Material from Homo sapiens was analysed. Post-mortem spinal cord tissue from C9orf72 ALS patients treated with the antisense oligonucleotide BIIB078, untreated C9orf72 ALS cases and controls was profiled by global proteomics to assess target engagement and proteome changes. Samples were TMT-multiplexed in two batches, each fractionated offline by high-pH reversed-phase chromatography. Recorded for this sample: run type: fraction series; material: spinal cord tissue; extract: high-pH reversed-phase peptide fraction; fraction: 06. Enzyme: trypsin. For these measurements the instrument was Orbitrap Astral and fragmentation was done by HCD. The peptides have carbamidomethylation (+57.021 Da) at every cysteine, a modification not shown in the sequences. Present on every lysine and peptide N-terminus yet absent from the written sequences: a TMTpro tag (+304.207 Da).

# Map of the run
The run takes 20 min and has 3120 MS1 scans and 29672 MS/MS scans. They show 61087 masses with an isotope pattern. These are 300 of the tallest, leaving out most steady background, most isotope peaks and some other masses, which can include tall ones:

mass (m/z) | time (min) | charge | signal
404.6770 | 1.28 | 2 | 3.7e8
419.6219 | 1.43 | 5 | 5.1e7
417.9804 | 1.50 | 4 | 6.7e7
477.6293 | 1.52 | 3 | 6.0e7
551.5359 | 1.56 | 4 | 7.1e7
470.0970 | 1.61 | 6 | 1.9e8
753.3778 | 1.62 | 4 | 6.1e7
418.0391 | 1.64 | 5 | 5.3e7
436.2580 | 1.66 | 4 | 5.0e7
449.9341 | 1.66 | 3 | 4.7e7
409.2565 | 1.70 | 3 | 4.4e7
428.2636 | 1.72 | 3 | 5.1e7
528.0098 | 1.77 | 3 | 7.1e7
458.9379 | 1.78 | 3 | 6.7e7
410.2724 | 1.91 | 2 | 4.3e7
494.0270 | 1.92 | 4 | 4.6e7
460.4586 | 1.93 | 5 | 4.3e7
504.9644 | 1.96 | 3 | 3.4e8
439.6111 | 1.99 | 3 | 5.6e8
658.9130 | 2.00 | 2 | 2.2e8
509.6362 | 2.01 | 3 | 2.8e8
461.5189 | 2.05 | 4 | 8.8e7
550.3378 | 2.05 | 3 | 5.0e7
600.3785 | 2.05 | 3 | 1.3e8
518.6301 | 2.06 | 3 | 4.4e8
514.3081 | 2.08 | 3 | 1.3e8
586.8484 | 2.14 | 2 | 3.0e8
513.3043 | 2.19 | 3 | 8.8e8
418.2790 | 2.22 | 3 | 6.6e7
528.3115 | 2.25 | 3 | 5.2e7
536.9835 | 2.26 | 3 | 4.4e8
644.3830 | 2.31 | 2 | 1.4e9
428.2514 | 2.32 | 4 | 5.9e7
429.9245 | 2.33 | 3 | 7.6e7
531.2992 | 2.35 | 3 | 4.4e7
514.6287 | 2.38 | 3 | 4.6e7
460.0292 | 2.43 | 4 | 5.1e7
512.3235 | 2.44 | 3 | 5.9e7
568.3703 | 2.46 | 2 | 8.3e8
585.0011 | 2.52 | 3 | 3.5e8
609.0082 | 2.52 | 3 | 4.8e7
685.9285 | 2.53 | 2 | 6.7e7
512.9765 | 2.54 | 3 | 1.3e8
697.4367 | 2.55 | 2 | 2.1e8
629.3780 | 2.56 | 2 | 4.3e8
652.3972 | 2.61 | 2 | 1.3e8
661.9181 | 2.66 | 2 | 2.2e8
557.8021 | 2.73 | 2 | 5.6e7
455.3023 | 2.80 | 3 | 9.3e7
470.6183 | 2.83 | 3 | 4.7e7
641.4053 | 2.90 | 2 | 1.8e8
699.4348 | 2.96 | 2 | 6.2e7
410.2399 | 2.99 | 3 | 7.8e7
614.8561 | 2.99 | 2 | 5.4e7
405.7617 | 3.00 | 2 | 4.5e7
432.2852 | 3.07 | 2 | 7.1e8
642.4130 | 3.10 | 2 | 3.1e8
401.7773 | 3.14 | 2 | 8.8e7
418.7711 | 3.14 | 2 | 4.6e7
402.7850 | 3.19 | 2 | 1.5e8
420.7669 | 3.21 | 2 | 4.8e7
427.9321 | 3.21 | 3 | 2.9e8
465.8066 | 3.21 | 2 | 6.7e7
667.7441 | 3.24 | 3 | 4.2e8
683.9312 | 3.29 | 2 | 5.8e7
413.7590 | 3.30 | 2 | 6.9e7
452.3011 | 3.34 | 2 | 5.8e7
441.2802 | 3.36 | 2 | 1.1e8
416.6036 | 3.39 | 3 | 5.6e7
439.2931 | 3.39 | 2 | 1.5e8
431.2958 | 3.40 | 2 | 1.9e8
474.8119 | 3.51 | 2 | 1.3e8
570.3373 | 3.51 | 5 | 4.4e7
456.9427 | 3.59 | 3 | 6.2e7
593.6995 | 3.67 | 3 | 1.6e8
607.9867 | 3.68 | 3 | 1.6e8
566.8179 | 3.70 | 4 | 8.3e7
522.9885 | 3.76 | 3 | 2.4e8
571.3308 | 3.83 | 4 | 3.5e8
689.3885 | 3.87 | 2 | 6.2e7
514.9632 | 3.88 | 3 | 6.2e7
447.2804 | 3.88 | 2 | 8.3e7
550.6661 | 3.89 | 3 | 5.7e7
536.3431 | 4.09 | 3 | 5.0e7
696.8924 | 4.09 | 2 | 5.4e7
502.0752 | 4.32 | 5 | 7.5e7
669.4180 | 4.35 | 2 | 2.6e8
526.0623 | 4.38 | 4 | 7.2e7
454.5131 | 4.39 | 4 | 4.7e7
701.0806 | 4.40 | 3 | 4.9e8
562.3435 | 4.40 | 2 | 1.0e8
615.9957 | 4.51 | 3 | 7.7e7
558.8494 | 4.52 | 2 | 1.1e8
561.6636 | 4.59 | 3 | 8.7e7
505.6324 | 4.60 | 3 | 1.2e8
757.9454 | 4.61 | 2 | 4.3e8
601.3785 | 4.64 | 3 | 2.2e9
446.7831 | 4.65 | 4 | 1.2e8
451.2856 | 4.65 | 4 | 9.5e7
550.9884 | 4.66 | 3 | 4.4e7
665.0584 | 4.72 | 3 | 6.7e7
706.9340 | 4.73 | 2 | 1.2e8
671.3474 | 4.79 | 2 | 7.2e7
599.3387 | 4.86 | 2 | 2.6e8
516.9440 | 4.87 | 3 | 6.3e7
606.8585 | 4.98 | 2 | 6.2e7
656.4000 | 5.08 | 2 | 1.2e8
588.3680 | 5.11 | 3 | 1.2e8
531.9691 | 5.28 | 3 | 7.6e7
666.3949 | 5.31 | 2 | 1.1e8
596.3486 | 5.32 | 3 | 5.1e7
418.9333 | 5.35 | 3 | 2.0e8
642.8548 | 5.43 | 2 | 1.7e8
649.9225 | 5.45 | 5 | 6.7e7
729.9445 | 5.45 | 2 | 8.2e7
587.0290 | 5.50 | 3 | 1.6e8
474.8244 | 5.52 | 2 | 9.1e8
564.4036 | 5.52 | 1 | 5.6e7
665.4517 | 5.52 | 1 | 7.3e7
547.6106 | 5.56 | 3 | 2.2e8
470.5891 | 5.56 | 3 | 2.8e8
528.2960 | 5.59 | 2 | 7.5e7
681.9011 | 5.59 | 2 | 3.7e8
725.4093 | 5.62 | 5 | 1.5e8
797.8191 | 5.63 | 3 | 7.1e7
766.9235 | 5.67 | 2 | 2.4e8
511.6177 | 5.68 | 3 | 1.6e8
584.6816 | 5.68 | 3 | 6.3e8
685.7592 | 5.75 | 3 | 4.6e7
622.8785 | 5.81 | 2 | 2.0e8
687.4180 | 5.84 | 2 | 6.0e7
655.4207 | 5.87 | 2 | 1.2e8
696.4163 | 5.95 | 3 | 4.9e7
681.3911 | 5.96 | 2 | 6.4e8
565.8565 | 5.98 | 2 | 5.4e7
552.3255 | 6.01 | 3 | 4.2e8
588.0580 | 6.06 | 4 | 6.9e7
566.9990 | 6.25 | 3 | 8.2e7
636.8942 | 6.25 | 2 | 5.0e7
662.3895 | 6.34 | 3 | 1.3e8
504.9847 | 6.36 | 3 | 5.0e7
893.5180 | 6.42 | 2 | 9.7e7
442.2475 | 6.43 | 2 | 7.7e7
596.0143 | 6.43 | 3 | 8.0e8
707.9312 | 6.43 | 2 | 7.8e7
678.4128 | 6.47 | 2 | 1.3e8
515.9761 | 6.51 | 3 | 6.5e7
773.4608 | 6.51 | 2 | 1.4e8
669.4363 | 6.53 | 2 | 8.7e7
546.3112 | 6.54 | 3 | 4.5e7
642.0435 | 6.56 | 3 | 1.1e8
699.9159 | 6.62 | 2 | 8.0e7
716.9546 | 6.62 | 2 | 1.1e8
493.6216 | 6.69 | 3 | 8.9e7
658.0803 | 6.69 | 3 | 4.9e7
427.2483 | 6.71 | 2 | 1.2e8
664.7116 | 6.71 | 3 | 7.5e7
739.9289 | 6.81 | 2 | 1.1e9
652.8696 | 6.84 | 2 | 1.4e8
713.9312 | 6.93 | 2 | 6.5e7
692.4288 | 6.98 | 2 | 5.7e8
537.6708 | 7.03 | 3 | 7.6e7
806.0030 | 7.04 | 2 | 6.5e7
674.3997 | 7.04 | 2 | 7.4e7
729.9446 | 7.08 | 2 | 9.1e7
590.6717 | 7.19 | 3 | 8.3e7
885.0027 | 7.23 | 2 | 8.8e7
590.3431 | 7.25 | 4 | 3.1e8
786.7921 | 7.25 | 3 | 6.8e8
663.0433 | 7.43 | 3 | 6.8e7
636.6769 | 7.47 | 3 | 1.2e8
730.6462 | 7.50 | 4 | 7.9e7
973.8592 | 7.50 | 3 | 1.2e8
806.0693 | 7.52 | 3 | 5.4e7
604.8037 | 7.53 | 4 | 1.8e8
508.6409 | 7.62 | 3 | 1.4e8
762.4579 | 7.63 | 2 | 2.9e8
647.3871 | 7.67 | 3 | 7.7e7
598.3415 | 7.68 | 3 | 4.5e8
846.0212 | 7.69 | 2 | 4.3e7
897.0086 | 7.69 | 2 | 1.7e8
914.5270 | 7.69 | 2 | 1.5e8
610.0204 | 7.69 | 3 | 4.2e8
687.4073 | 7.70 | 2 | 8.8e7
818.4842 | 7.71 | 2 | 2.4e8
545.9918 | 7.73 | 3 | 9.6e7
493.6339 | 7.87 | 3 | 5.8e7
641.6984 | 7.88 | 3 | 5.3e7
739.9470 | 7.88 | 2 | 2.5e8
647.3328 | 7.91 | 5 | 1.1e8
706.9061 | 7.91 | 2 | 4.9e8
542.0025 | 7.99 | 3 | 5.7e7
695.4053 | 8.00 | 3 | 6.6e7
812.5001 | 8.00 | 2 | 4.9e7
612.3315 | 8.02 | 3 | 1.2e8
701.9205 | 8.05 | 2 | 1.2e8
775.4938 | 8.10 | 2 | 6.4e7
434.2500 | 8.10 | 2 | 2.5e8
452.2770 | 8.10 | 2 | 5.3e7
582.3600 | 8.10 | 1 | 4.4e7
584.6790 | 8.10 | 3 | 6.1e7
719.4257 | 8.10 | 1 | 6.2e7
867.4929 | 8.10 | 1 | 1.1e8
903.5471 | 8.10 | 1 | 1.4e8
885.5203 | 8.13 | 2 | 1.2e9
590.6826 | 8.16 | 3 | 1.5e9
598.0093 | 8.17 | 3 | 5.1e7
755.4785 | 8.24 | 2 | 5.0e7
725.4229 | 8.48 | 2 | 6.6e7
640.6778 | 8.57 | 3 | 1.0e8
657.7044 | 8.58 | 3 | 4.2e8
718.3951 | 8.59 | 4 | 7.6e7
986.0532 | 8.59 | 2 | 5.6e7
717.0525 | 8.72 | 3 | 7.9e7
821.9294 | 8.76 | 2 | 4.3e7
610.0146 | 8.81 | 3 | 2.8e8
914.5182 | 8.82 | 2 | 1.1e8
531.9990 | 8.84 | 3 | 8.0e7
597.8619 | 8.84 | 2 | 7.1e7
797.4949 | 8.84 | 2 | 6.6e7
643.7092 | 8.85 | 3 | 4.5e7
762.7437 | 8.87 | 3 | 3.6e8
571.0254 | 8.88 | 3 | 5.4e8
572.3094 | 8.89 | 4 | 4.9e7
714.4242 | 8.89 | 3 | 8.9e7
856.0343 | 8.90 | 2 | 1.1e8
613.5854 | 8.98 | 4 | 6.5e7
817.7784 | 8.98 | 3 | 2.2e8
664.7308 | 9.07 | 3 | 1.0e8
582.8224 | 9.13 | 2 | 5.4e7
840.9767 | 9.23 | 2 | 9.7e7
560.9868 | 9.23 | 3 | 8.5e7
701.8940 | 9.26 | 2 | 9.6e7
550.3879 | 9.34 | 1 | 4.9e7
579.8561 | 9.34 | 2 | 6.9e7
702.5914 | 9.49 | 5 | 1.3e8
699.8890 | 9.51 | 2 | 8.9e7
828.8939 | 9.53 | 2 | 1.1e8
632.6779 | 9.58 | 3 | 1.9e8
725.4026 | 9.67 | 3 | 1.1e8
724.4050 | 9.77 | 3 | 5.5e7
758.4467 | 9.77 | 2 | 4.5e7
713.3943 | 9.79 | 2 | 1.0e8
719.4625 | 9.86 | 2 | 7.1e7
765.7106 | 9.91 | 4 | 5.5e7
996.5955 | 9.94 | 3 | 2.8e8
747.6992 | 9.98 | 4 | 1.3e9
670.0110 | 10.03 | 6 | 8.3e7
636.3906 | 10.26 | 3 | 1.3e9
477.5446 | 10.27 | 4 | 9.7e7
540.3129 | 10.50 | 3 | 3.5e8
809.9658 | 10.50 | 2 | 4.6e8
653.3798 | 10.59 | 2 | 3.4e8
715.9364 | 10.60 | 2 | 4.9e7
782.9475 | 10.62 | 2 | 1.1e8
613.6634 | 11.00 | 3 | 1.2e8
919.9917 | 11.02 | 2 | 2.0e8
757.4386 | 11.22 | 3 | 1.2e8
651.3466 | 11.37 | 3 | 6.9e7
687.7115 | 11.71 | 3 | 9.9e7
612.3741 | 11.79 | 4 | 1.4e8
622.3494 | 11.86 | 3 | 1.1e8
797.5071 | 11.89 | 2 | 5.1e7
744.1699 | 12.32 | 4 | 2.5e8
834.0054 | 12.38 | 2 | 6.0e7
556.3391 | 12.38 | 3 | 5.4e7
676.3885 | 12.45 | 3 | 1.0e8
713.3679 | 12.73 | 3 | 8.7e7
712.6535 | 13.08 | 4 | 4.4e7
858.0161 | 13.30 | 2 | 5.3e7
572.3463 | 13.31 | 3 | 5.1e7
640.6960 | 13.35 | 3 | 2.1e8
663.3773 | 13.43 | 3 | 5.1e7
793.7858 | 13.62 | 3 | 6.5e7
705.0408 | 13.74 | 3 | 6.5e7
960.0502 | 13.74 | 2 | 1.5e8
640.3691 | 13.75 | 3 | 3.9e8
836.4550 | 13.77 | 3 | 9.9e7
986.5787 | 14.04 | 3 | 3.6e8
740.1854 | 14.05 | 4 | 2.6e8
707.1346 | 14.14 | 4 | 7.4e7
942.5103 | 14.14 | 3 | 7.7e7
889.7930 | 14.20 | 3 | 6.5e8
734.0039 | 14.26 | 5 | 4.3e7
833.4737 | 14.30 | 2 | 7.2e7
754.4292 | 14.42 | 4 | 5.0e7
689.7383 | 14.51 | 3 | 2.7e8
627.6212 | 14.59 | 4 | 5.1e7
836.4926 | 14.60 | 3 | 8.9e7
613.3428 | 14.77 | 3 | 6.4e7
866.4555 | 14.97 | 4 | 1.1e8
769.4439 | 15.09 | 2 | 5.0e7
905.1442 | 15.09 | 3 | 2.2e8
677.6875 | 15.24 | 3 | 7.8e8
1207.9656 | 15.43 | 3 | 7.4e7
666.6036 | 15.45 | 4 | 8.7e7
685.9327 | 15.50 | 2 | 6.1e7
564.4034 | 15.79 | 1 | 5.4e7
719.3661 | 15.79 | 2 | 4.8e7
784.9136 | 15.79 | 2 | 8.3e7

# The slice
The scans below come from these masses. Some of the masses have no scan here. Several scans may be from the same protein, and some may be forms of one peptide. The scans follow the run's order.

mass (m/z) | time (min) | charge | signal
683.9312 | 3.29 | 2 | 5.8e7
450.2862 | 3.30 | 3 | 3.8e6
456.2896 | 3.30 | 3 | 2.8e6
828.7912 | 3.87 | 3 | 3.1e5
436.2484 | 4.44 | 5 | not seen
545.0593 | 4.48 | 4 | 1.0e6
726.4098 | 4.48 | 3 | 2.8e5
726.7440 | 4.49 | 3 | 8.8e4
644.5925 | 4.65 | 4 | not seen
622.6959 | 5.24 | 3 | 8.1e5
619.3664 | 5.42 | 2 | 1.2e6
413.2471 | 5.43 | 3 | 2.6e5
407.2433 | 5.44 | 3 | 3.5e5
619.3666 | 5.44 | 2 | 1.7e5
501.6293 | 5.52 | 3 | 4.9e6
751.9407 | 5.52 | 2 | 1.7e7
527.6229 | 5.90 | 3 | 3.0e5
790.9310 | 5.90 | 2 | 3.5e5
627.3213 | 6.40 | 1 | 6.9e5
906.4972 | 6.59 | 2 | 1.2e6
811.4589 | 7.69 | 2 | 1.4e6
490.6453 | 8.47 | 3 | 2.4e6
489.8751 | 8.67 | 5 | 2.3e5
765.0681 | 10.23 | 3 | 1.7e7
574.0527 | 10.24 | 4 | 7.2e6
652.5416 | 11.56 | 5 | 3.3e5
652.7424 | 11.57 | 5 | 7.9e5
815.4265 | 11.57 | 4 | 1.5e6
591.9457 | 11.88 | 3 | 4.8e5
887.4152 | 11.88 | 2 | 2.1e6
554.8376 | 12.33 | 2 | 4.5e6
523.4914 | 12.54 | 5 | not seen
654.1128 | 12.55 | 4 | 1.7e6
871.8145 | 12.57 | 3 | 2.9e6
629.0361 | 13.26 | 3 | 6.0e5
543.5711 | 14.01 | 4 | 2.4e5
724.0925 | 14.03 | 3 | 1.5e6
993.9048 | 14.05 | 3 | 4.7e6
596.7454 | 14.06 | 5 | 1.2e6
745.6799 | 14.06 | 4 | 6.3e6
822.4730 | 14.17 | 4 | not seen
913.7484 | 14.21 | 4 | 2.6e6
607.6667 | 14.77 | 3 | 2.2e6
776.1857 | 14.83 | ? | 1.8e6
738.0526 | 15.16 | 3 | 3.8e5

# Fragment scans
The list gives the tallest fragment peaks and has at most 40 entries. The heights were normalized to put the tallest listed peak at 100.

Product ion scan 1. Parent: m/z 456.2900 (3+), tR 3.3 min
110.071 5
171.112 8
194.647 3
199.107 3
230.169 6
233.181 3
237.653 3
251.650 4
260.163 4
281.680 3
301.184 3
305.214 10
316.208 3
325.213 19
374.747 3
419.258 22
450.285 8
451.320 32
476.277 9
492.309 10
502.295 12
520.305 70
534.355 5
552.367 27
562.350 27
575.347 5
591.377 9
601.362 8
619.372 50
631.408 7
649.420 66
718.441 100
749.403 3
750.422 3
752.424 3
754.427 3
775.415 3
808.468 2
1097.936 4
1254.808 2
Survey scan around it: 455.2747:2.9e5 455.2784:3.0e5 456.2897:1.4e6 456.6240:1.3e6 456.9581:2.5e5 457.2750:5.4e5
Putative IDs:
1) NTVVPTK	0.99
Protein: Endoplasmic reticulum chaperone BiP (HSPA5, P11021)
Fragment assignments:
718.441	b(4)
520.305	b(2)
649.420	y(3)
619.372	b(3)
451.320	y(1)
552.367	y(2)
419.258	b(1)
325.213	y(3)²⁺
502.295	b(2)-H2O
305.214	whole tag
492.309	a(2)
591.377	a(3)
601.362	b(3)-H2O
450.285	precursor-H2O³⁺
171.112	internal PT-CO
631.408	y(3)-H2O
534.355	y(2)-H2O
374.747	y(4)²⁺
316.208	y(3)-H2O²⁺
199.107	internal PT

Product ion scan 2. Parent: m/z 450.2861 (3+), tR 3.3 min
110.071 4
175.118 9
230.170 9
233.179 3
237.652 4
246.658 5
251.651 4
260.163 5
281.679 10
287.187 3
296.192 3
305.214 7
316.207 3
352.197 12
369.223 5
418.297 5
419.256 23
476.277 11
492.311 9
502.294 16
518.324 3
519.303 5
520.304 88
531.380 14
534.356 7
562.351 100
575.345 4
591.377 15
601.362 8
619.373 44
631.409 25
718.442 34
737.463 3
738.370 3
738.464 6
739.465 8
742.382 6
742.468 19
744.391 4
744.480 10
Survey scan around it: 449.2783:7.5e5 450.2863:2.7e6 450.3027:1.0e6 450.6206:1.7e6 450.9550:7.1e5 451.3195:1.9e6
Relative to scan 1, the neutral mass is about 18.01 Da lighter. The peaks in common include that scan's b(1), b(2), b(3) and b(4). Shifted by that mass, divided by the ion's charge: scan 1's y(2) to 534.356, y(3) to 631.409, y(3)²⁺ to 316.207.
Putative IDs:
1) NTVVPT[-18.0106]K	0.90
Protein: Endoplasmic reticulum chaperone BiP (HSPA5, P11021)
Fragment assignments:
520.304	b(2)
619.373	b(3)
718.442	b(4)
631.409	y(3)
419.256	b(1)
502.294	b(2)-H2O
591.377	a(3)
492.311	a(2)
601.362	b(3)-H2O
305.214	whole tag
534.356	y(2)
316.207	y(3)²⁺

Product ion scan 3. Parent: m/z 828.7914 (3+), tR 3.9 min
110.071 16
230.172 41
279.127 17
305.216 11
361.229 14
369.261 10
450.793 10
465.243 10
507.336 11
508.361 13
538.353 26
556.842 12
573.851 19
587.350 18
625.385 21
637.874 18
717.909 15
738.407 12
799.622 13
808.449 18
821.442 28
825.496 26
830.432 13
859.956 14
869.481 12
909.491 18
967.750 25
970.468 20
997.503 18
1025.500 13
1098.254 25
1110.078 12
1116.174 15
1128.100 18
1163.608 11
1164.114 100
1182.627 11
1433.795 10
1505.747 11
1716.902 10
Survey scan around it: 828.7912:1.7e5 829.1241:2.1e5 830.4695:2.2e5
Putative IDs:
1) KYICENQDSISSK	0.99
Protein: Albumin (ALB, P02768)
Fragment assignments:
825.496	y(5)
538.353	y(2)
625.385	y(3)
587.350	b(4)²⁺
830.432	b(8)²⁺
507.336	b(3)²⁺
305.216	whole tag
1182.627	y(8)
369.261	b(1)²⁺
450.793	b(2)²⁺

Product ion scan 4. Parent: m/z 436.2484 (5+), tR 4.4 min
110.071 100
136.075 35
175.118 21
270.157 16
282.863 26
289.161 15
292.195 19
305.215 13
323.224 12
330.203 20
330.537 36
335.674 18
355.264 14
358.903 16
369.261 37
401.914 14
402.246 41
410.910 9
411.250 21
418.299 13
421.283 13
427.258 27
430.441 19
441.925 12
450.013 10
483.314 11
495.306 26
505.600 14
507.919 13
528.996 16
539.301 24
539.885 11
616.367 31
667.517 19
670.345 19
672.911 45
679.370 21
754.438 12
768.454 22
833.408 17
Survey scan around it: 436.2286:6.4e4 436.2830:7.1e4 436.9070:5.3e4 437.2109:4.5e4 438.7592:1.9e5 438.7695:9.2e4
Putative IDs:
1) KHDIELYMHLNR	0.99
Protein: TBC1 domain family member 5 (TBC1D5, Q92609)
Fragment assignments:
110.071	H immonium
672.911	b(6)²⁺
402.246	y(3)
369.261	b(1)²⁺
330.537	b(3)³⁺
136.075	Y immonium
616.367	b(5)²⁺
495.306	b(3)²⁺
539.301	y(4)
411.250	b(5)³⁺
175.118	y(1)
292.195	b(2)³⁺
670.345	y(5)
335.674	y(5)²⁺
833.408	y(6)
270.157	y(4)²⁺
289.161	y(2)
305.215	whole tag
754.438	b(7)²⁺

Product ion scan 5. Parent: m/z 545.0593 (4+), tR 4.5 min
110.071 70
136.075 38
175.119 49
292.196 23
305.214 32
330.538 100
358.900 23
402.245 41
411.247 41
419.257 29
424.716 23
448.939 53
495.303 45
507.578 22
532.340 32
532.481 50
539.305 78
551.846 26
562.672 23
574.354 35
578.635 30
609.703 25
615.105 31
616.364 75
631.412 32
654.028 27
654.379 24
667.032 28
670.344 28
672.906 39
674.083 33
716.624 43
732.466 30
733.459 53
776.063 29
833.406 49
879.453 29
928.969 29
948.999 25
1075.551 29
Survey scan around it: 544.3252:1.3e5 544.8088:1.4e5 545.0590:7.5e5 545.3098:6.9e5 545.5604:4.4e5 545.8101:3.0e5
Same neutral mass as scan 4, at another charge and at about the same time. The peaks in common include scan 4's b(5)²⁺, b(5)³⁺, b(6)²⁺, y(1), y(3), y(4), y(5) and y(6).
Putative IDs:
1) KHDIELYMHLNR	0.99
Protein: TBC1 domain family member 5 (TBC1D5, Q92609)
Fragment assignments:
330.538	b(3)³⁺
539.305	y(4)
616.364	b(5)²⁺
110.071	H immonium
448.939	b(6)³⁺
175.119	y(1)
833.406	y(6)
495.303	b(3)²⁺
402.245	y(3)
411.247	b(5)³⁺
672.906	b(6)²⁺
136.075	Y immonium
305.214	whole tag
670.344	y(5)
551.846	b(4)²⁺
292.196	b(2)³⁺

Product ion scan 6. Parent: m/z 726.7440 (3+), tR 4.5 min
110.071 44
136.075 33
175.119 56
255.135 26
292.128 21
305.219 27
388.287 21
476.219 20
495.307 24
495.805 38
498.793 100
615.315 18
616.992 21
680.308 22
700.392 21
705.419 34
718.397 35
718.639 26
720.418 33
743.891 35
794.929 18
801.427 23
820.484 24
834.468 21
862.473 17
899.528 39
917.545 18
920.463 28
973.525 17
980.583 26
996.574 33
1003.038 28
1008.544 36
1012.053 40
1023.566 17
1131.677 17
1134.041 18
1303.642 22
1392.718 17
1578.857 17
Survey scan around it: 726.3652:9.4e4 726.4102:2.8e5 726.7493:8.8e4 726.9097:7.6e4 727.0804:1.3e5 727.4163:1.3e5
Putative IDs:
1) KHDIELYMHLNR selected as M+1	0.35
2) RALEAEQVEITVGRFR	0.20
3) another sequence or form	0.45
Protein: TBC1 domain family member 5 (TBC1D5, Q92609), if the peptide is right
Fragment assignments (best match):
175.119	y(1)
110.071	H immonium
495.805	b(3)²⁺+i
720.418	precursor-H2O³⁺
136.075	Y immonium
495.307	b(3)²⁺
1303.642	y(10)

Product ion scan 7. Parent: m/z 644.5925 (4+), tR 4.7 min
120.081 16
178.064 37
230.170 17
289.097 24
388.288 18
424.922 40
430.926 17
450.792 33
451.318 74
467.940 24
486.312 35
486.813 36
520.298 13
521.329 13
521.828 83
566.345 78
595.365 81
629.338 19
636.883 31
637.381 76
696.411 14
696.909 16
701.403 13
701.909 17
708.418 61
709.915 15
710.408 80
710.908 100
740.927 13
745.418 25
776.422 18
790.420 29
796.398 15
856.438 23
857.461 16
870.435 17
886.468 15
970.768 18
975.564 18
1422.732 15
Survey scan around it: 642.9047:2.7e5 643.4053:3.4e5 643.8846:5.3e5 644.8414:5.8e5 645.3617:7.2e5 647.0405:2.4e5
Putative IDs:
1) YKAAFTECCQAADK	0.99
Protein: Albumin (ALB, P02768)
Fragment assignments:
710.908	b(7)²⁺+i
521.828	b(4)²⁺
595.365	b(5)²⁺
710.408	b(7)²⁺
566.345	y(2)
637.381	y(3)
451.318	y(1)
708.418	y(4)
486.813	b(3)²⁺+i
486.312	b(3)²⁺
450.792	b(2)²⁺
636.883	b(6)-H2O²⁺
790.420	b(8)²⁺
289.097	internal CQ
870.435	b(9)²⁺
701.909	b(7)-H2O²⁺+i
120.081	F immonium
701.403	b(7)-H2O²⁺

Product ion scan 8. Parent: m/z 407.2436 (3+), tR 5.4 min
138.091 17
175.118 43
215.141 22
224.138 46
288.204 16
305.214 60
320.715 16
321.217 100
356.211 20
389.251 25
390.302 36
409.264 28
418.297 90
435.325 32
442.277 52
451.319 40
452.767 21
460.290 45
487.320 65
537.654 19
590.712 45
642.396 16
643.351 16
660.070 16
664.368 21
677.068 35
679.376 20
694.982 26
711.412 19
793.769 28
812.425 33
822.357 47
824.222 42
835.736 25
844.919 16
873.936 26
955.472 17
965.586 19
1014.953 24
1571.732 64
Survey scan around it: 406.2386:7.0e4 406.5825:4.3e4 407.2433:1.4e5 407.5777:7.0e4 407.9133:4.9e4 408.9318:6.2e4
Putative IDs: not identified

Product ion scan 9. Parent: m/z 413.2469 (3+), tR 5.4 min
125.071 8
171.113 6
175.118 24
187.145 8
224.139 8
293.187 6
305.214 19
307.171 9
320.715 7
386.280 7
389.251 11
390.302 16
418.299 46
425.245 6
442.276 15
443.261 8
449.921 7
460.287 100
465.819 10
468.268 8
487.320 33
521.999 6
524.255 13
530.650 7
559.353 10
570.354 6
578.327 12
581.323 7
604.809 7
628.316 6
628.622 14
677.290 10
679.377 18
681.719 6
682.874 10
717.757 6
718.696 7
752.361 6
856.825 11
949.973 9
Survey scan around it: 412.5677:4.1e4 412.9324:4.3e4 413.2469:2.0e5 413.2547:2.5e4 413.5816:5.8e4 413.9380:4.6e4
Putative IDs:
1) LCTVATLR	0.99
Protein: Albumin (ALB, P02768)
Fragment assignments:
460.287	y(4)
418.299	b(1)
175.118	y(1)
305.214	whole tag
679.377	b(3)
390.302	a(1)
442.276	y(4)-H2O
578.327	b(2)
389.251	y(3)
559.353	y(5)
443.261	y(4)-NH3
171.113	internal VA

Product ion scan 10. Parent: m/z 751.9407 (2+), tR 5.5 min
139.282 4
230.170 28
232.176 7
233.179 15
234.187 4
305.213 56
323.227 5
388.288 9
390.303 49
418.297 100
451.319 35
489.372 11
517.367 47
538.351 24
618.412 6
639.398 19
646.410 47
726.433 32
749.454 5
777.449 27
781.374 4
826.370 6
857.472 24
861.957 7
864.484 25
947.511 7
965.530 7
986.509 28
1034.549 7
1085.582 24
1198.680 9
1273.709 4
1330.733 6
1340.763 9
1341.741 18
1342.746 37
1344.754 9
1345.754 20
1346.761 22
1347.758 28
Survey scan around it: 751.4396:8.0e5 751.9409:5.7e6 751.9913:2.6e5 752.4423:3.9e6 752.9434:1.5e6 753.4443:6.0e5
Putative IDs:
1) IVEMSTSK	0.99
Protein: Eukaryotic translation initiation factor 5A-1 (EIF5A, P63241) (or a close relative)
Fragment assignments:
418.297	b(1)
305.213	whole tag
390.303	a(1)
646.410	b(3)
517.367	b(2)
451.319	y(1)
726.433	y(4)
986.509	y(6)
777.449	b(4)
864.484	b(5)
538.351	y(2)
857.472	y(5)
1085.582	y(7)
639.398	y(3)
489.372	a(2)
947.511	b(6)-H2O
1034.549	b(7)-H2O
965.530	b(6)
618.412	a(3)
749.454	a(4)

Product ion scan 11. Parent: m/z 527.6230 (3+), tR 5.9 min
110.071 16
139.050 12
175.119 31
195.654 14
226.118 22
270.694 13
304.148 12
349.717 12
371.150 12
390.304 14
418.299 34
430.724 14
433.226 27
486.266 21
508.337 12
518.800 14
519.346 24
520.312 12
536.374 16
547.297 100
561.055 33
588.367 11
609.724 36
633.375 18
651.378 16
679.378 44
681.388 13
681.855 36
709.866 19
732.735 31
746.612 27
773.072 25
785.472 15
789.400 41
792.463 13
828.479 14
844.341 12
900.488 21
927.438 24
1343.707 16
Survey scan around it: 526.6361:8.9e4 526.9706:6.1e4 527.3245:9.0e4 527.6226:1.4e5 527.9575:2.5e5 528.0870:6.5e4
Putative IDs:
1) LTCINQPQFR	0.99
Protein: Elongation factor 1-gamma (EEF1G, P26641)
Fragment assignments:
547.297	y(4)
679.378	b(3)
789.400	y(6)
418.299	b(1)
175.119	y(1)
519.346	b(2)
651.378	a(3)
390.304	a(1)
792.463	b(4)

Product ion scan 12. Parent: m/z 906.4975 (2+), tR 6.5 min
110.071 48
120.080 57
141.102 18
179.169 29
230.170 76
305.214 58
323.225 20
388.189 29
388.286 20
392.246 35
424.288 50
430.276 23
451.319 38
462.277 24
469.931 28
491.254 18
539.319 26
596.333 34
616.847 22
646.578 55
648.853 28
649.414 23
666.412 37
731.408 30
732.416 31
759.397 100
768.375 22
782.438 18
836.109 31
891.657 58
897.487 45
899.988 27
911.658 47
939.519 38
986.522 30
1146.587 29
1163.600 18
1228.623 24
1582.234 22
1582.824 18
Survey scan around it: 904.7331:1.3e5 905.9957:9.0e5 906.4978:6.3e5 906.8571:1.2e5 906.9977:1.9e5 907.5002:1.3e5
Putative IDs: no peptide assigned

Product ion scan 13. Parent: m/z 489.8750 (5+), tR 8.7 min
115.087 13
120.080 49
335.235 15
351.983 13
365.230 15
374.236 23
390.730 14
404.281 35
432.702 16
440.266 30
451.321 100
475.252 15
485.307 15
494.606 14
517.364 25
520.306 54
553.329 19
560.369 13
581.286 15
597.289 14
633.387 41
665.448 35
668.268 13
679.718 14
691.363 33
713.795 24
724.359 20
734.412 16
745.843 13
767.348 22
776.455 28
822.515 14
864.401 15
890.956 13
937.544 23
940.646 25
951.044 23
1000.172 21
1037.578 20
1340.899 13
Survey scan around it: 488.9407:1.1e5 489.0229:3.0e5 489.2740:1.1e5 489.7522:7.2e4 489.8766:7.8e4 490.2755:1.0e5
Putative IDs:
1) SQIFSTASDNQPTVTIK	0.90
Protein: Endoplasmic reticulum chaperone BiP (HSPA5, P11021)
Fragment assignments:
451.321	y(1)
520.306	b(2)
120.080	F immonium
633.387	b(3)
665.448	y(3)

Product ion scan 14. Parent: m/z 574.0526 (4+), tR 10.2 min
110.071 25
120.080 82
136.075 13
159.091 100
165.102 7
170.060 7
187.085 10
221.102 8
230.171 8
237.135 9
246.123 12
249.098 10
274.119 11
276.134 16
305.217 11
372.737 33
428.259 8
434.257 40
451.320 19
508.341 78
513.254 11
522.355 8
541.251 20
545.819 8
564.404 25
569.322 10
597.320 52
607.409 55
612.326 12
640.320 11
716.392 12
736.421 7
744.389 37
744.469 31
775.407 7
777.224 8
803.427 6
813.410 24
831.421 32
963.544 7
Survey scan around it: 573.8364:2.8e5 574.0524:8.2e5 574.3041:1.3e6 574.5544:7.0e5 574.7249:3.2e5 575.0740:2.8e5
Putative IDs:
1) EYFSWEGAFQHVGK	0.99
Protein: Elongation factor 1-gamma (EEF1G, P26641)
Fragment assignments:
159.091	W immonium
120.080	F immonium
508.341	y(2)
607.409	y(3)
597.320	b(2)
434.257	b(1)
744.389	b(3)
372.737	y(4)²⁺
831.421	b(4)
744.469	y(4)
110.071	H immonium
813.410	b(4)-H2O
451.320	y(1)
276.134	internal FQ
136.075	Y immonium
246.123	internal SW-CO
716.392	a(3)
274.119	internal SW
305.217	whole tag
569.322	a(2)
237.135	internal HV
428.259	y(5)-NH3²⁺
545.819	y(7)²⁺
775.407	y(11)²⁺
803.427	a(4)

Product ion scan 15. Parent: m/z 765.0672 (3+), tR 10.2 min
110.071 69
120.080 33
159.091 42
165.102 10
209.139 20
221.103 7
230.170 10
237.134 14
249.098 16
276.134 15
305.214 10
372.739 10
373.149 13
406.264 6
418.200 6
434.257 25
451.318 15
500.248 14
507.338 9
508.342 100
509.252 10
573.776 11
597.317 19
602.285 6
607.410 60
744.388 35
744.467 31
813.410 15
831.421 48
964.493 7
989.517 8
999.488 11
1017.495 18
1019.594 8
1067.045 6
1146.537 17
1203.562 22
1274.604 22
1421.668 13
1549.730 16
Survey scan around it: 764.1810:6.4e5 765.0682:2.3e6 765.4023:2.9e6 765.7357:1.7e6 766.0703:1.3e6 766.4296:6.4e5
The same neutral mass as scan 14, in a different charge state and at about the same time. Shared peaks include that scan's b(2), b(3), b(4), y(1), y(2), y(3), y(4) and y(4)²⁺.
Putative IDs:
1) EYFSWEGAFQHVGK	0.99
Protein: Elongation factor 1-gamma (EEF1G, P26641)
Fragment assignments:
508.342	y(2)
110.071	H immonium
607.410	y(3)
831.421	b(4)
159.091	W immonium
744.388	b(3)
120.080	F immonium
744.467	y(4)
434.257	b(1)
1274.604	b(8)
1203.562	b(7)
209.139	internal HV-CO
597.317	b(2)
1017.495	b(5)
1146.537	b(6)
1549.730	b(10)
451.318	y(1)
276.134	internal FQ
813.410	b(4)-H2O
237.134	internal HV
1421.668	b(9)
373.149	internal WEG
999.488	b(5)-H2O
372.739	y(4)²⁺
305.214	whole tag
1019.594	y(6)
406.264	a(1)

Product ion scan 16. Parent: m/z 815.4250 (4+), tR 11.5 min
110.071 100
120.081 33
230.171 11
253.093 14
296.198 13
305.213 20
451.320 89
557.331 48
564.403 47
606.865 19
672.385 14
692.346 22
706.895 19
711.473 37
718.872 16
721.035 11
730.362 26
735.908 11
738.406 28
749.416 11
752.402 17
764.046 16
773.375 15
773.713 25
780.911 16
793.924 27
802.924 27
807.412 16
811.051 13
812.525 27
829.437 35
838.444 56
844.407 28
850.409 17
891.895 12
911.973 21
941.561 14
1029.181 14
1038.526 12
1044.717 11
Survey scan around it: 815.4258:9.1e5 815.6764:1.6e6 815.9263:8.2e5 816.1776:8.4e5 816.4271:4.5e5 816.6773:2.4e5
Putative IDs:
1) LVRPEVDVMCTAFHDNEETFLK	0.99
Protein: Albumin (ALB, P02768)
Fragment assignments:
110.071	H immonium
451.320	y(1)
838.444	b(12)²⁺
557.331	b(7)²⁺
564.403	y(2)
711.473	y(3)
829.437	b(12)-H2O²⁺
120.081	F immonium
793.924	b(11)-H2O²⁺
812.525	y(4)
802.924	b(11)²⁺
730.362	b(16)³⁺
773.713	b(17)³⁺+i
692.346	b(15)³⁺
911.973	b(13)²⁺
305.213	whole tag
606.865	b(8)²⁺
752.402	b(10)²⁺
718.872	y(9)²⁺
773.375	b(17)³⁺
253.093	internal HD
672.385	b(9)²⁺
941.561	y(5)

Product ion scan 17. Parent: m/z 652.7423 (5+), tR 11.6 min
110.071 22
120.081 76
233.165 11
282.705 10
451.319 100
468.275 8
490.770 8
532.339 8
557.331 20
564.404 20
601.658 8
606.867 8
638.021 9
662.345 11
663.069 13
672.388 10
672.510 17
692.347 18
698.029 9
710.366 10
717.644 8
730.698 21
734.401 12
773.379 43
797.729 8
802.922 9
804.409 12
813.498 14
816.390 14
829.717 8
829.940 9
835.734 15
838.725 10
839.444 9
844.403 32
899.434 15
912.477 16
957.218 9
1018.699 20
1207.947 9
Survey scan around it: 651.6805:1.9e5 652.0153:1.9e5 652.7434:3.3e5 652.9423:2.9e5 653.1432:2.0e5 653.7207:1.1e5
Putative IDs:
1) LVRPEVDVMCTAFHDNEETFLK selected as M+1	0.90
Protein: Albumin (ALB, P02768)
Fragment assignments:
451.319	y(1)
120.081	F immonium
773.379	b(17)³⁺
110.071	H immonium
557.331	b(7)²⁺
564.404	y(2)
692.347	b(15)³⁺
816.390	b(18)³⁺
672.388	b(9)²⁺
282.705	y(2)²⁺
802.922	b(11)²⁺
829.940	b(12)-NH3²⁺
606.867	b(8)²⁺

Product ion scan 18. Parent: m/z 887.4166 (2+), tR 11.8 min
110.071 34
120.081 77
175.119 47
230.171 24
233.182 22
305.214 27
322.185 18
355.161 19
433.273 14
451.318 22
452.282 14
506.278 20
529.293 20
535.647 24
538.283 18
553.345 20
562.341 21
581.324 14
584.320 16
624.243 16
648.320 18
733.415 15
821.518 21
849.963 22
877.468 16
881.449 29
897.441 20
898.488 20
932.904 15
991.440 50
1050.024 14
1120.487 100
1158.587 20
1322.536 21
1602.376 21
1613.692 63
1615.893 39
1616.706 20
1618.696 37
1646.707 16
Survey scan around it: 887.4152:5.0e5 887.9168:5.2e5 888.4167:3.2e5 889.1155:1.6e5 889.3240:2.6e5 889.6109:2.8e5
Putative IDs:
1) FSDEGGFTCFFR	0.99
Protein: Myelin-oligodendrocyte glycoprotein (MOG, Q16653)
Fragment assignments:
1120.487	y(9)
120.081	F immonium
991.440	y(8)
175.119	y(1)
305.214	whole tag
1322.536	y(11)
322.185	y(2)
452.282	b(1)

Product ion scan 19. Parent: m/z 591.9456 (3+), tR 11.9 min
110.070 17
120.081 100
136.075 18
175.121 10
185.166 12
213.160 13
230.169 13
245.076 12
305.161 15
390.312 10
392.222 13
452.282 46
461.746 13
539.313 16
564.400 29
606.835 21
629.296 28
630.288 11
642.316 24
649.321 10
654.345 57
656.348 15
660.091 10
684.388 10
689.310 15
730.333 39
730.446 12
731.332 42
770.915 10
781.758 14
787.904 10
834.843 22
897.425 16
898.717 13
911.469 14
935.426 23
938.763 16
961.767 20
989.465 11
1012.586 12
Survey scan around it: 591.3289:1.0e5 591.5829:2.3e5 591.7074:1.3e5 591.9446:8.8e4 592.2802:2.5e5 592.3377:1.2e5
Putative IDs:
1) FSDEGGFTCFFR	0.99
Protein: Myelin-oligodendrocyte glycoprotein (MOG, Q16653)
Fragment assignments:
120.081	F immonium
654.345	b(3)
452.282	b(1)
730.333	y(5)
539.313	b(2)
897.425	b(6)
305.161	y(2)-NH3
245.076	internal DE
175.121	y(1)

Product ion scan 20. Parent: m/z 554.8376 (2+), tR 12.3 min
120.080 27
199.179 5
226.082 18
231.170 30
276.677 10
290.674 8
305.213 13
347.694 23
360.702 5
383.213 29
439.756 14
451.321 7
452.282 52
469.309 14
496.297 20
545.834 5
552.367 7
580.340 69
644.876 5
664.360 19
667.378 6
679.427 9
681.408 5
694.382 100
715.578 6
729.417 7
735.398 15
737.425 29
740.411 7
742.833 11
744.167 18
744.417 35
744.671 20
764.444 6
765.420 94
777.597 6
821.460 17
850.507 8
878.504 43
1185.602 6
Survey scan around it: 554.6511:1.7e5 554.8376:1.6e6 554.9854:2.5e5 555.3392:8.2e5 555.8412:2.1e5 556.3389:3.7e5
Putative IDs:
1) FQNALLV	0.70
2) FQNALIV	0.25
Protein: Albumin (ALB, P02768)
Fragment assignments (best match):
694.382	b(3)
765.420	b(4)
580.340	b(2)
452.282	b(1)
878.504	b(5)
231.170	y(2)
737.425	a(4)
120.080	F immonium
305.213	whole tag
850.507	a(5)
545.834	precursor-H2O²⁺

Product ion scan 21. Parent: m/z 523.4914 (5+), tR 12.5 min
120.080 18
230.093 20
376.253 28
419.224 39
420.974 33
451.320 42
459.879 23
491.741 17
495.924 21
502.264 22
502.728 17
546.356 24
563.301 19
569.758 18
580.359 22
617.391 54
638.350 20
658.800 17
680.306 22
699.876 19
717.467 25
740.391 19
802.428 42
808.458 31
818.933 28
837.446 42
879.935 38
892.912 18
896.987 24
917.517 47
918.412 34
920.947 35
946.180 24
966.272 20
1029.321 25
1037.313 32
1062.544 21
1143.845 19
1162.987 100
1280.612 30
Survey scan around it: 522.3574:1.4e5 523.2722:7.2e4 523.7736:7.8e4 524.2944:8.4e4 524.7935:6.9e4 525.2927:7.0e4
Putative IDs:
1) AIGAVPLIQGEYM[+15.9949]IPCEK	0.90
Protein: Cathepsin D (CTSD, P07339)
Fragment assignments:
617.391	b(4)
837.446	y(4)
451.320	y(1)
419.224	y(4)²⁺
376.253	b(1)
546.356	b(3)
580.359	y(2)
638.350	internal PLIQGE
740.391	y(3)

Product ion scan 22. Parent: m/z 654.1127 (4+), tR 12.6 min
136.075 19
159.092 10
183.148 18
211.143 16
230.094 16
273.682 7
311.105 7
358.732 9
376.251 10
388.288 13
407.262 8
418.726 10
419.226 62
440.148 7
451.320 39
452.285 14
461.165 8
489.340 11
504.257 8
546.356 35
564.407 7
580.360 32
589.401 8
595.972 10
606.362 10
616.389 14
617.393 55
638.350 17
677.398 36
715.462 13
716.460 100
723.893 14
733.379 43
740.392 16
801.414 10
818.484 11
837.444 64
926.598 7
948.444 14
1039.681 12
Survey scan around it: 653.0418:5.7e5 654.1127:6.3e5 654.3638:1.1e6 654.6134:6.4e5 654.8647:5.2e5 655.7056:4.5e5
Same neutral mass as scan 21, in a different charge state and at about the same time. The peaks in common include scan 21's b(1), b(3), b(4), y(1), y(2), y(3), y(4) and y(4)²⁺.
Putative IDs:
1) AIGAVPLIQGEYM[+15.9949]IPCEK	0.99
Protein: Cathepsin D (CTSD, P07339)
Fragment assignments:
716.460	b(5)
837.444	y(4)
419.226	y(4)²⁺
617.393	b(4)
451.320	y(1)
546.356	b(3)
580.360	y(2)
136.075	Y immonium
183.148	internal PL-CO
638.350	internal PLIQGE
740.392	y(3)
211.143	internal PL
452.285	internal PLIQ
1039.681	b(8)
376.251	b(1)
589.401	a(4)
440.148	internal EYM[+15.9949]
311.105	internal YM[+15.9949]
926.598	b(7)

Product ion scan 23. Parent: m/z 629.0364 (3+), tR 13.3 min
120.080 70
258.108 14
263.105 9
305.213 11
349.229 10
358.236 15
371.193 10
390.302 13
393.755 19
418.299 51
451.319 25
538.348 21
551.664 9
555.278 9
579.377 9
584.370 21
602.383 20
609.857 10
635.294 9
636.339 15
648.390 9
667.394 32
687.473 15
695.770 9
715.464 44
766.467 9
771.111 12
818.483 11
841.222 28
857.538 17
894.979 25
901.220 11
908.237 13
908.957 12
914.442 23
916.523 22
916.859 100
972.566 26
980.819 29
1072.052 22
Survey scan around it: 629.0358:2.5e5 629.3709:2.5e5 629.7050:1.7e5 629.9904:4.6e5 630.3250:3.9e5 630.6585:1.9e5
Putative IDs:
1) LPSLAADFVESK	0.99
Protein: Albumin (ALB, P02768)
Fragment assignments:
120.080	F immonium
418.299	b(1)
715.464	b(4)
667.394	y(3)
972.566	b(7)
451.319	y(1)
538.348	y(2)
584.370	b(3)-H2O
602.383	b(3)
857.538	b(6)
687.473	a(4)
258.108	internal AAD
390.302	a(1)
305.213	whole tag
371.193	internal LAAD
555.278	internal PSLAAD
766.467	y(4)

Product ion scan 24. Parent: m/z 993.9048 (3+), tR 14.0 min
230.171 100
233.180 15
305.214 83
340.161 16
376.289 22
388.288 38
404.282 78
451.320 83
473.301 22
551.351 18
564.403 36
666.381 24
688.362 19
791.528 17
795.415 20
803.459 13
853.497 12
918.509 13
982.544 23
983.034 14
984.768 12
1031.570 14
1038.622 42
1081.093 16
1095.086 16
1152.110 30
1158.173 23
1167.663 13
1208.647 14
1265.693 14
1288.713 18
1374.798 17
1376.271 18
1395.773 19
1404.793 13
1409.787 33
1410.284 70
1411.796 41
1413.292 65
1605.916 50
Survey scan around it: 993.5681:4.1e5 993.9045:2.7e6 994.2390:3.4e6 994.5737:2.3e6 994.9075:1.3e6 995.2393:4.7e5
Putative IDs:
1) VFDEFKPLVEEPQNLIK with a sodium ion in place of a proton (+21.982 Da); the site is not settled	0.90
Protein: Albumin (ALB, P02768)
Fragment assignments:
305.214	whole tag
451.320	y(1)
404.282	b(1)
1605.916	y(11)
564.403	y(2)
1152.110	b(14)²⁺
666.381	b(3)
982.544	b(11)²⁺
376.289	a(1)
795.415	b(4)
1395.773	y(9)
551.351	b(2)
1288.713	y(16)²⁺
791.528	y(4)
1374.798	b(6)
1095.086	b(13)²⁺
340.161	internal PQN
1208.647	b(15)²⁺
803.459	y(11)²⁺

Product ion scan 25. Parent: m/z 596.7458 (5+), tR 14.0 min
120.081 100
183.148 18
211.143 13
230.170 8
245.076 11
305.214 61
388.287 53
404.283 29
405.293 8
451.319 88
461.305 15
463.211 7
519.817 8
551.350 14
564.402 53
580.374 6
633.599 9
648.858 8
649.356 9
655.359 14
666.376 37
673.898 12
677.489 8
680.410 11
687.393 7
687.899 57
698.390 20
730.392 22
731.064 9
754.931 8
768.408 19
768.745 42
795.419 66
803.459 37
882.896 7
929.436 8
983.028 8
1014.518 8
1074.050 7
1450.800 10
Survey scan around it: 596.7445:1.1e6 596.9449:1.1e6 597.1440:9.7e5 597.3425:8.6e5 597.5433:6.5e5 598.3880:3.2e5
The same neutral mass as scan 24, at another charge and at about the same time. Shared peaks include that scan's b(1), b(2), b(3), b(4), y(1), y(2) and y(11)²⁺.
Putative IDs:
1) VFDEFKPLVEEPQNLIK with a sodium ion in place of a proton (+21.982 Da) (unlocalised)	0.90
Protein: Albumin (ALB, P02768)
Fragment assignments:
120.081	F immonium
451.319	y(1)
795.419	b(4)
305.214	whole tag
687.899	b(6)²⁺
564.402	y(2)
666.376	b(3)
803.459	y(11)²⁺
404.283	b(1)
698.390	y(9)²⁺
183.148	internal PL-CO
551.350	b(2)
211.143	internal PL
245.076	internal DE
649.356	y(8)²⁺+i
677.489	y(3)
754.931	y(10)²⁺
648.858	y(8)²⁺
580.374	internal FK

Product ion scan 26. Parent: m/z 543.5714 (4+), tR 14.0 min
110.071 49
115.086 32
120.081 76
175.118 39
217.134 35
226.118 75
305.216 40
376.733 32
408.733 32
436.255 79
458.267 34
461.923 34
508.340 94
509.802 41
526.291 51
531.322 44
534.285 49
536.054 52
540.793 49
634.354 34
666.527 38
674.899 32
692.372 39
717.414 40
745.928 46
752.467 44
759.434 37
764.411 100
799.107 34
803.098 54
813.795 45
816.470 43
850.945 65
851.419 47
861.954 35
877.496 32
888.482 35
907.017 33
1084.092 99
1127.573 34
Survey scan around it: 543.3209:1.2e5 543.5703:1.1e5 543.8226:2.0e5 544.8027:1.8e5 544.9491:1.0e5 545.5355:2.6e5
Putative IDs:
1) TGSVDIIVTDLPFGK selected as M+1	0.70
2) another sequence or form	0.30
Protein: tRNA (guanine(6)-N(2))-methyltransferase THUMP3 (THUMPD3, Q9BV44), if the peptide is right
Fragment assignments:
764.411	b(5)
508.340	y(2)
120.081	F immonium
752.467	y(4)
305.216	whole tag
376.733	y(4)²⁺
877.496	b(6)

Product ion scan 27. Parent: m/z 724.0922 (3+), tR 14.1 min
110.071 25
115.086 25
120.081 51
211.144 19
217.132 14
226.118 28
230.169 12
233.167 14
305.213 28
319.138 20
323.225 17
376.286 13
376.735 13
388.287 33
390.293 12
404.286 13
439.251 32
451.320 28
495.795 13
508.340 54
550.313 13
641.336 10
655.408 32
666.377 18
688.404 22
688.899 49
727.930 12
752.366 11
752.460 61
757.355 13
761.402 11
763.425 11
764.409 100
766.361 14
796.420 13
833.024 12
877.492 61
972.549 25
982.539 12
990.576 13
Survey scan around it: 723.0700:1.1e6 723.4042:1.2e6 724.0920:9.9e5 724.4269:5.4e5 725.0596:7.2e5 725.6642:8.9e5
Putative IDs:
1) TGSVDIIVTDLPFGK	0.99
Protein: tRNA (guanine(6)-N(2))-methyltransferase THUMP3 (THUMPD3, Q9BV44)
Fragment assignments:
764.409	b(5)
752.460	y(4)
877.492	b(6)
508.340	y(2)
120.081	F immonium
655.408	y(3)
451.320	y(1)
305.213	whole tag
211.144	internal LP
990.576	b(7)
550.313	b(3)
376.735	y(4)²⁺

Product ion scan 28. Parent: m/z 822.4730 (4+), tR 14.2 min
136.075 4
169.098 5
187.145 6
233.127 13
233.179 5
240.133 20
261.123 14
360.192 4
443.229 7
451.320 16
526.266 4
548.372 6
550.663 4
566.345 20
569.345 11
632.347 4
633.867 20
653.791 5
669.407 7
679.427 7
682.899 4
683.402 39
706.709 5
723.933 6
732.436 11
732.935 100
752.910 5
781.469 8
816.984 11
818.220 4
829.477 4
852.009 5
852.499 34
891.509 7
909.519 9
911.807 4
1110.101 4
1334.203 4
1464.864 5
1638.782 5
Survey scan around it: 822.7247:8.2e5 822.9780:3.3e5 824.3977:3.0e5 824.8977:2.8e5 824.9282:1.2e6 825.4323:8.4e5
Putative IDs:
1) KWVDEVVPAAPYVTTLETLDK	0.99
Protein: Ethanolamine-phosphate cytidylyltransferase (PCYT2, Q99447)
Fragment assignments:
732.935	b(7)²⁺
683.402	b(6)²⁺
852.499	b(10)²⁺
566.345	y(2)
240.133	internal PAA
633.867	b(5)²⁺
451.320	y(1)
261.123	internal PY
233.127	internal PY-CO
569.345	b(4)²⁺
816.984	b(9)²⁺
909.519	y(5)
781.469	b(8)²⁺
679.427	y(3)
891.509	y(5)-H2O
723.933	b(7)-H2O²⁺
169.098	internal PA
1464.864	b(7)
818.220	precursor-NH3⁴⁺
136.075	Y immonium
360.192	internal PYV

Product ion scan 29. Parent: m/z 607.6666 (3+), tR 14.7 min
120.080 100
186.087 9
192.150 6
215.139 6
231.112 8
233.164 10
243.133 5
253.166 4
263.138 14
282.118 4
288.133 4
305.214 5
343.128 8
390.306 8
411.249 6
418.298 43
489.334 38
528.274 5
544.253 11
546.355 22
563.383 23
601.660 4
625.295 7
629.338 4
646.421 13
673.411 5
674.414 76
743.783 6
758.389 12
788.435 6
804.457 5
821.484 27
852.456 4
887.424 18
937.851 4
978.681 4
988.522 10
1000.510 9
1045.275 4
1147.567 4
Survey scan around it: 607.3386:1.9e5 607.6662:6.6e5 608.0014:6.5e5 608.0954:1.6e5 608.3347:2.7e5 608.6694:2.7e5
Putative IDs:
1) LAGQFLEELRN[-17.0265]PF	0.75
2) another sequence or form	0.25
Protein: Myelin-oligodendrocyte glycoprotein (MOG, Q16653), if the peptide is right
Fragment assignments:
120.080	F immonium
674.414	b(4)
418.298	b(1)
489.334	b(2)
821.484	b(5)
546.355	b(3)
887.424	y(7)
263.138	y(2)
646.421	a(4)
758.389	y(6)
186.087	internal GQ
1000.510	y(8)
390.306	a(1)
343.128	y(3)-NH3
215.139	internal LE-CO
243.133	internal LE
305.214	whole tag
804.457	b(5)-NH3
528.274	internal EELR
1147.567	y(9)
629.338	y(5)
601.660	precursor-H2O³⁺

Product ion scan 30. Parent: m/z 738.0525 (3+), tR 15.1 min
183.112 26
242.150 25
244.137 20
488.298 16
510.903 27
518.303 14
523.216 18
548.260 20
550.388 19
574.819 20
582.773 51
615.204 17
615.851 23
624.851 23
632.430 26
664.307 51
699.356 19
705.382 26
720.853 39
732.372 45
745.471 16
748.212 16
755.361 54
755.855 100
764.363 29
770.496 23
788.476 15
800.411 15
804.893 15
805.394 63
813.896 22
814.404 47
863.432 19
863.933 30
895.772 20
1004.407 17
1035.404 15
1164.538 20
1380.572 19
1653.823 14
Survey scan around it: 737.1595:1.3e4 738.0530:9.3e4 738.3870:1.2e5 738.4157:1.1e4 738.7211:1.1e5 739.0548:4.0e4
Putative IDs:
1) RMPCAEDYLSVVLNQL	0.85
2) another sequence or form	0.15
Protein: Albumin (ALB, P02768)
Fragment assignments:
755.855	b(10)-NH3²⁺
805.394	b(11)-NH3²⁺
755.361	b(10)-H2O²⁺
582.773	b(7)²⁺
664.307	b(8)²⁺
732.372	precursor-NH3³⁺
720.853	b(9)²⁺
863.933	b(12)²⁺+i
764.363	b(10)²⁺
242.150	y(2)-H2O
813.896	b(11)²⁺
1164.538	b(7)
863.432	b(12)²⁺
804.893	b(11)-H2O²⁺

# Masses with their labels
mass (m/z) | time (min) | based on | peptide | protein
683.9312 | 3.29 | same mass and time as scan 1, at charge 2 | NTVVPTK | HSPA5
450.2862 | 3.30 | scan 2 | NTVVPT[-18.0106]K | HSPA5
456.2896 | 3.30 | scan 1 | NTVVPTK | HSPA5
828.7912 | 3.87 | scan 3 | KYICENQDSISSK | ALB
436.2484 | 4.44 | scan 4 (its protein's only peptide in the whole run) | KHDIELYMHLNR | TBC1D5 (rests on one peptide)
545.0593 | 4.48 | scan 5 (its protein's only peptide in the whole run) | KHDIELYMHLNR | TBC1D5 (rests on one peptide)
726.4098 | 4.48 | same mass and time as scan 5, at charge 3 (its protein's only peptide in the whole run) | KHDIELYMHLNR | TBC1D5 (rests on one peptide)
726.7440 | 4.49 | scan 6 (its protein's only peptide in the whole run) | KHDIELYMHLNR selected as M+1 (only a guess) | TBC1D5, if the peptide is right (rests on one peptide)
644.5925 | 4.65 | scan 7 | YKAAFTECCQAADK | ALB
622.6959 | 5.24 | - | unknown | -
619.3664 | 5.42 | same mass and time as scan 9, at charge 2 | LCTVATLR | ALB
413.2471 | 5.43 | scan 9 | LCTVATLR | ALB
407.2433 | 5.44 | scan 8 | unknown | -
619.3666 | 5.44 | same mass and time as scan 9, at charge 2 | LCTVATLR | ALB
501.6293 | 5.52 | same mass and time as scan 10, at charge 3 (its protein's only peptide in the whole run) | IVEMSTSK | EIF5A (or a close relative) (rests on one peptide)
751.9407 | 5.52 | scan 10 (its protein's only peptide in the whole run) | IVEMSTSK | EIF5A (or a close relative) (rests on one peptide)
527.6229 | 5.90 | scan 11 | LTCINQPQFR | EEF1G
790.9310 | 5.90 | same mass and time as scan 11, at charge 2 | LTCINQPQFR | EEF1G
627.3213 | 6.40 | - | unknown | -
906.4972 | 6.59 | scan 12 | unknown | -
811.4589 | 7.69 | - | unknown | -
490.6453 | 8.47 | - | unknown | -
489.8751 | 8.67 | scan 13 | SQIFSTASDNQPTVTIK | HSPA5
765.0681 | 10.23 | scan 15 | EYFSWEGAFQHVGK | EEF1G
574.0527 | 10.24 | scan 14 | EYFSWEGAFQHVGK | EEF1G
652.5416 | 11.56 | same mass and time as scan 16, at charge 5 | LVRPEVDVMCTAFHDNEETFLK | ALB
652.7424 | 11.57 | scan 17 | LVRPEVDVMCTAFHDNEETFLK selected as M+1 | ALB
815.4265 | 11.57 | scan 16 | LVRPEVDVMCTAFHDNEETFLK | ALB
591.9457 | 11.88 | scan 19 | FSDEGGFTCFFR | MOG
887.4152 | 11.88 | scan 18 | FSDEGGFTCFFR | MOG
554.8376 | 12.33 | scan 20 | FQNALLV (I or L uncertain) | ALB
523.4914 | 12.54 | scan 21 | AIGAVPLIQGEYM[+15.9949]IPCEK | CTSD
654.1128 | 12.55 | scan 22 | AIGAVPLIQGEYM[+15.9949]IPCEK | CTSD
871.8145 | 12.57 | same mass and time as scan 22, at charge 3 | AIGAVPLIQGEYM[+15.9949]IPCEK | CTSD
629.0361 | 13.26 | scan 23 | LPSLAADFVESK | ALB
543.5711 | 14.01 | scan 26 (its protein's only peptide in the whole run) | TGSVDIIVTDLPFGK selected as M+1 (uncertain) | THUMPD3, if the peptide is right (rests on one peptide)
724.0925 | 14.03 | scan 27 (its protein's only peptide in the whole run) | TGSVDIIVTDLPFGK | THUMPD3 (rests on one peptide)
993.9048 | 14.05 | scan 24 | VFDEFKPLVEEPQNLIK + a sodium ion in place of a proton (+21.982 Da) (site open) | ALB
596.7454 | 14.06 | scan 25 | VFDEFKPLVEEPQNLIK with a sodium ion in place of a proton (+21.982 Da) (unlocalised) | ALB
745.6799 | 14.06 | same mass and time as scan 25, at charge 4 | VFDEFKPLVEEPQNLIK with a sodium ion in place of a proton (+21.982 Da); the site is not settled | ALB
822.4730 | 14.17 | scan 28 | KWVDEVVPAAPYVTTLETLDK | PCYT2
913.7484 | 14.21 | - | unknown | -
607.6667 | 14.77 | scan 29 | LAGQFLEELRN[-17.0265]PF (uncertain) | MOG, if the peptide is right
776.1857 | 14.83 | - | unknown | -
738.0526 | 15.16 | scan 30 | RMPCAEDYLSVVLNQL | ALB

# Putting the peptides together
- Scans 1, 2 and 13: 2 peptides of Endoplasmic reticulum chaperone BiP (HSPA5, P11021). These scans cover residues 440-446 and 448-464 of its 654 residues.
- Scans 3, 7, 9, 16, 17, 20, 23, 24, 25 and 30: 8 peptides of Albumin (ALB, P02768). These scans cover residues 98-105, 139-160, 185-198, 286-298, 326-337, 397-413, 427-433 and 469-484 of its 609 residues.
- Scans 11, 14 and 15: 2 peptides of Elongation factor 1-gamma (EEF1G, P26641). These scans cover residues 192-201 and 415-428 of its 437 residues.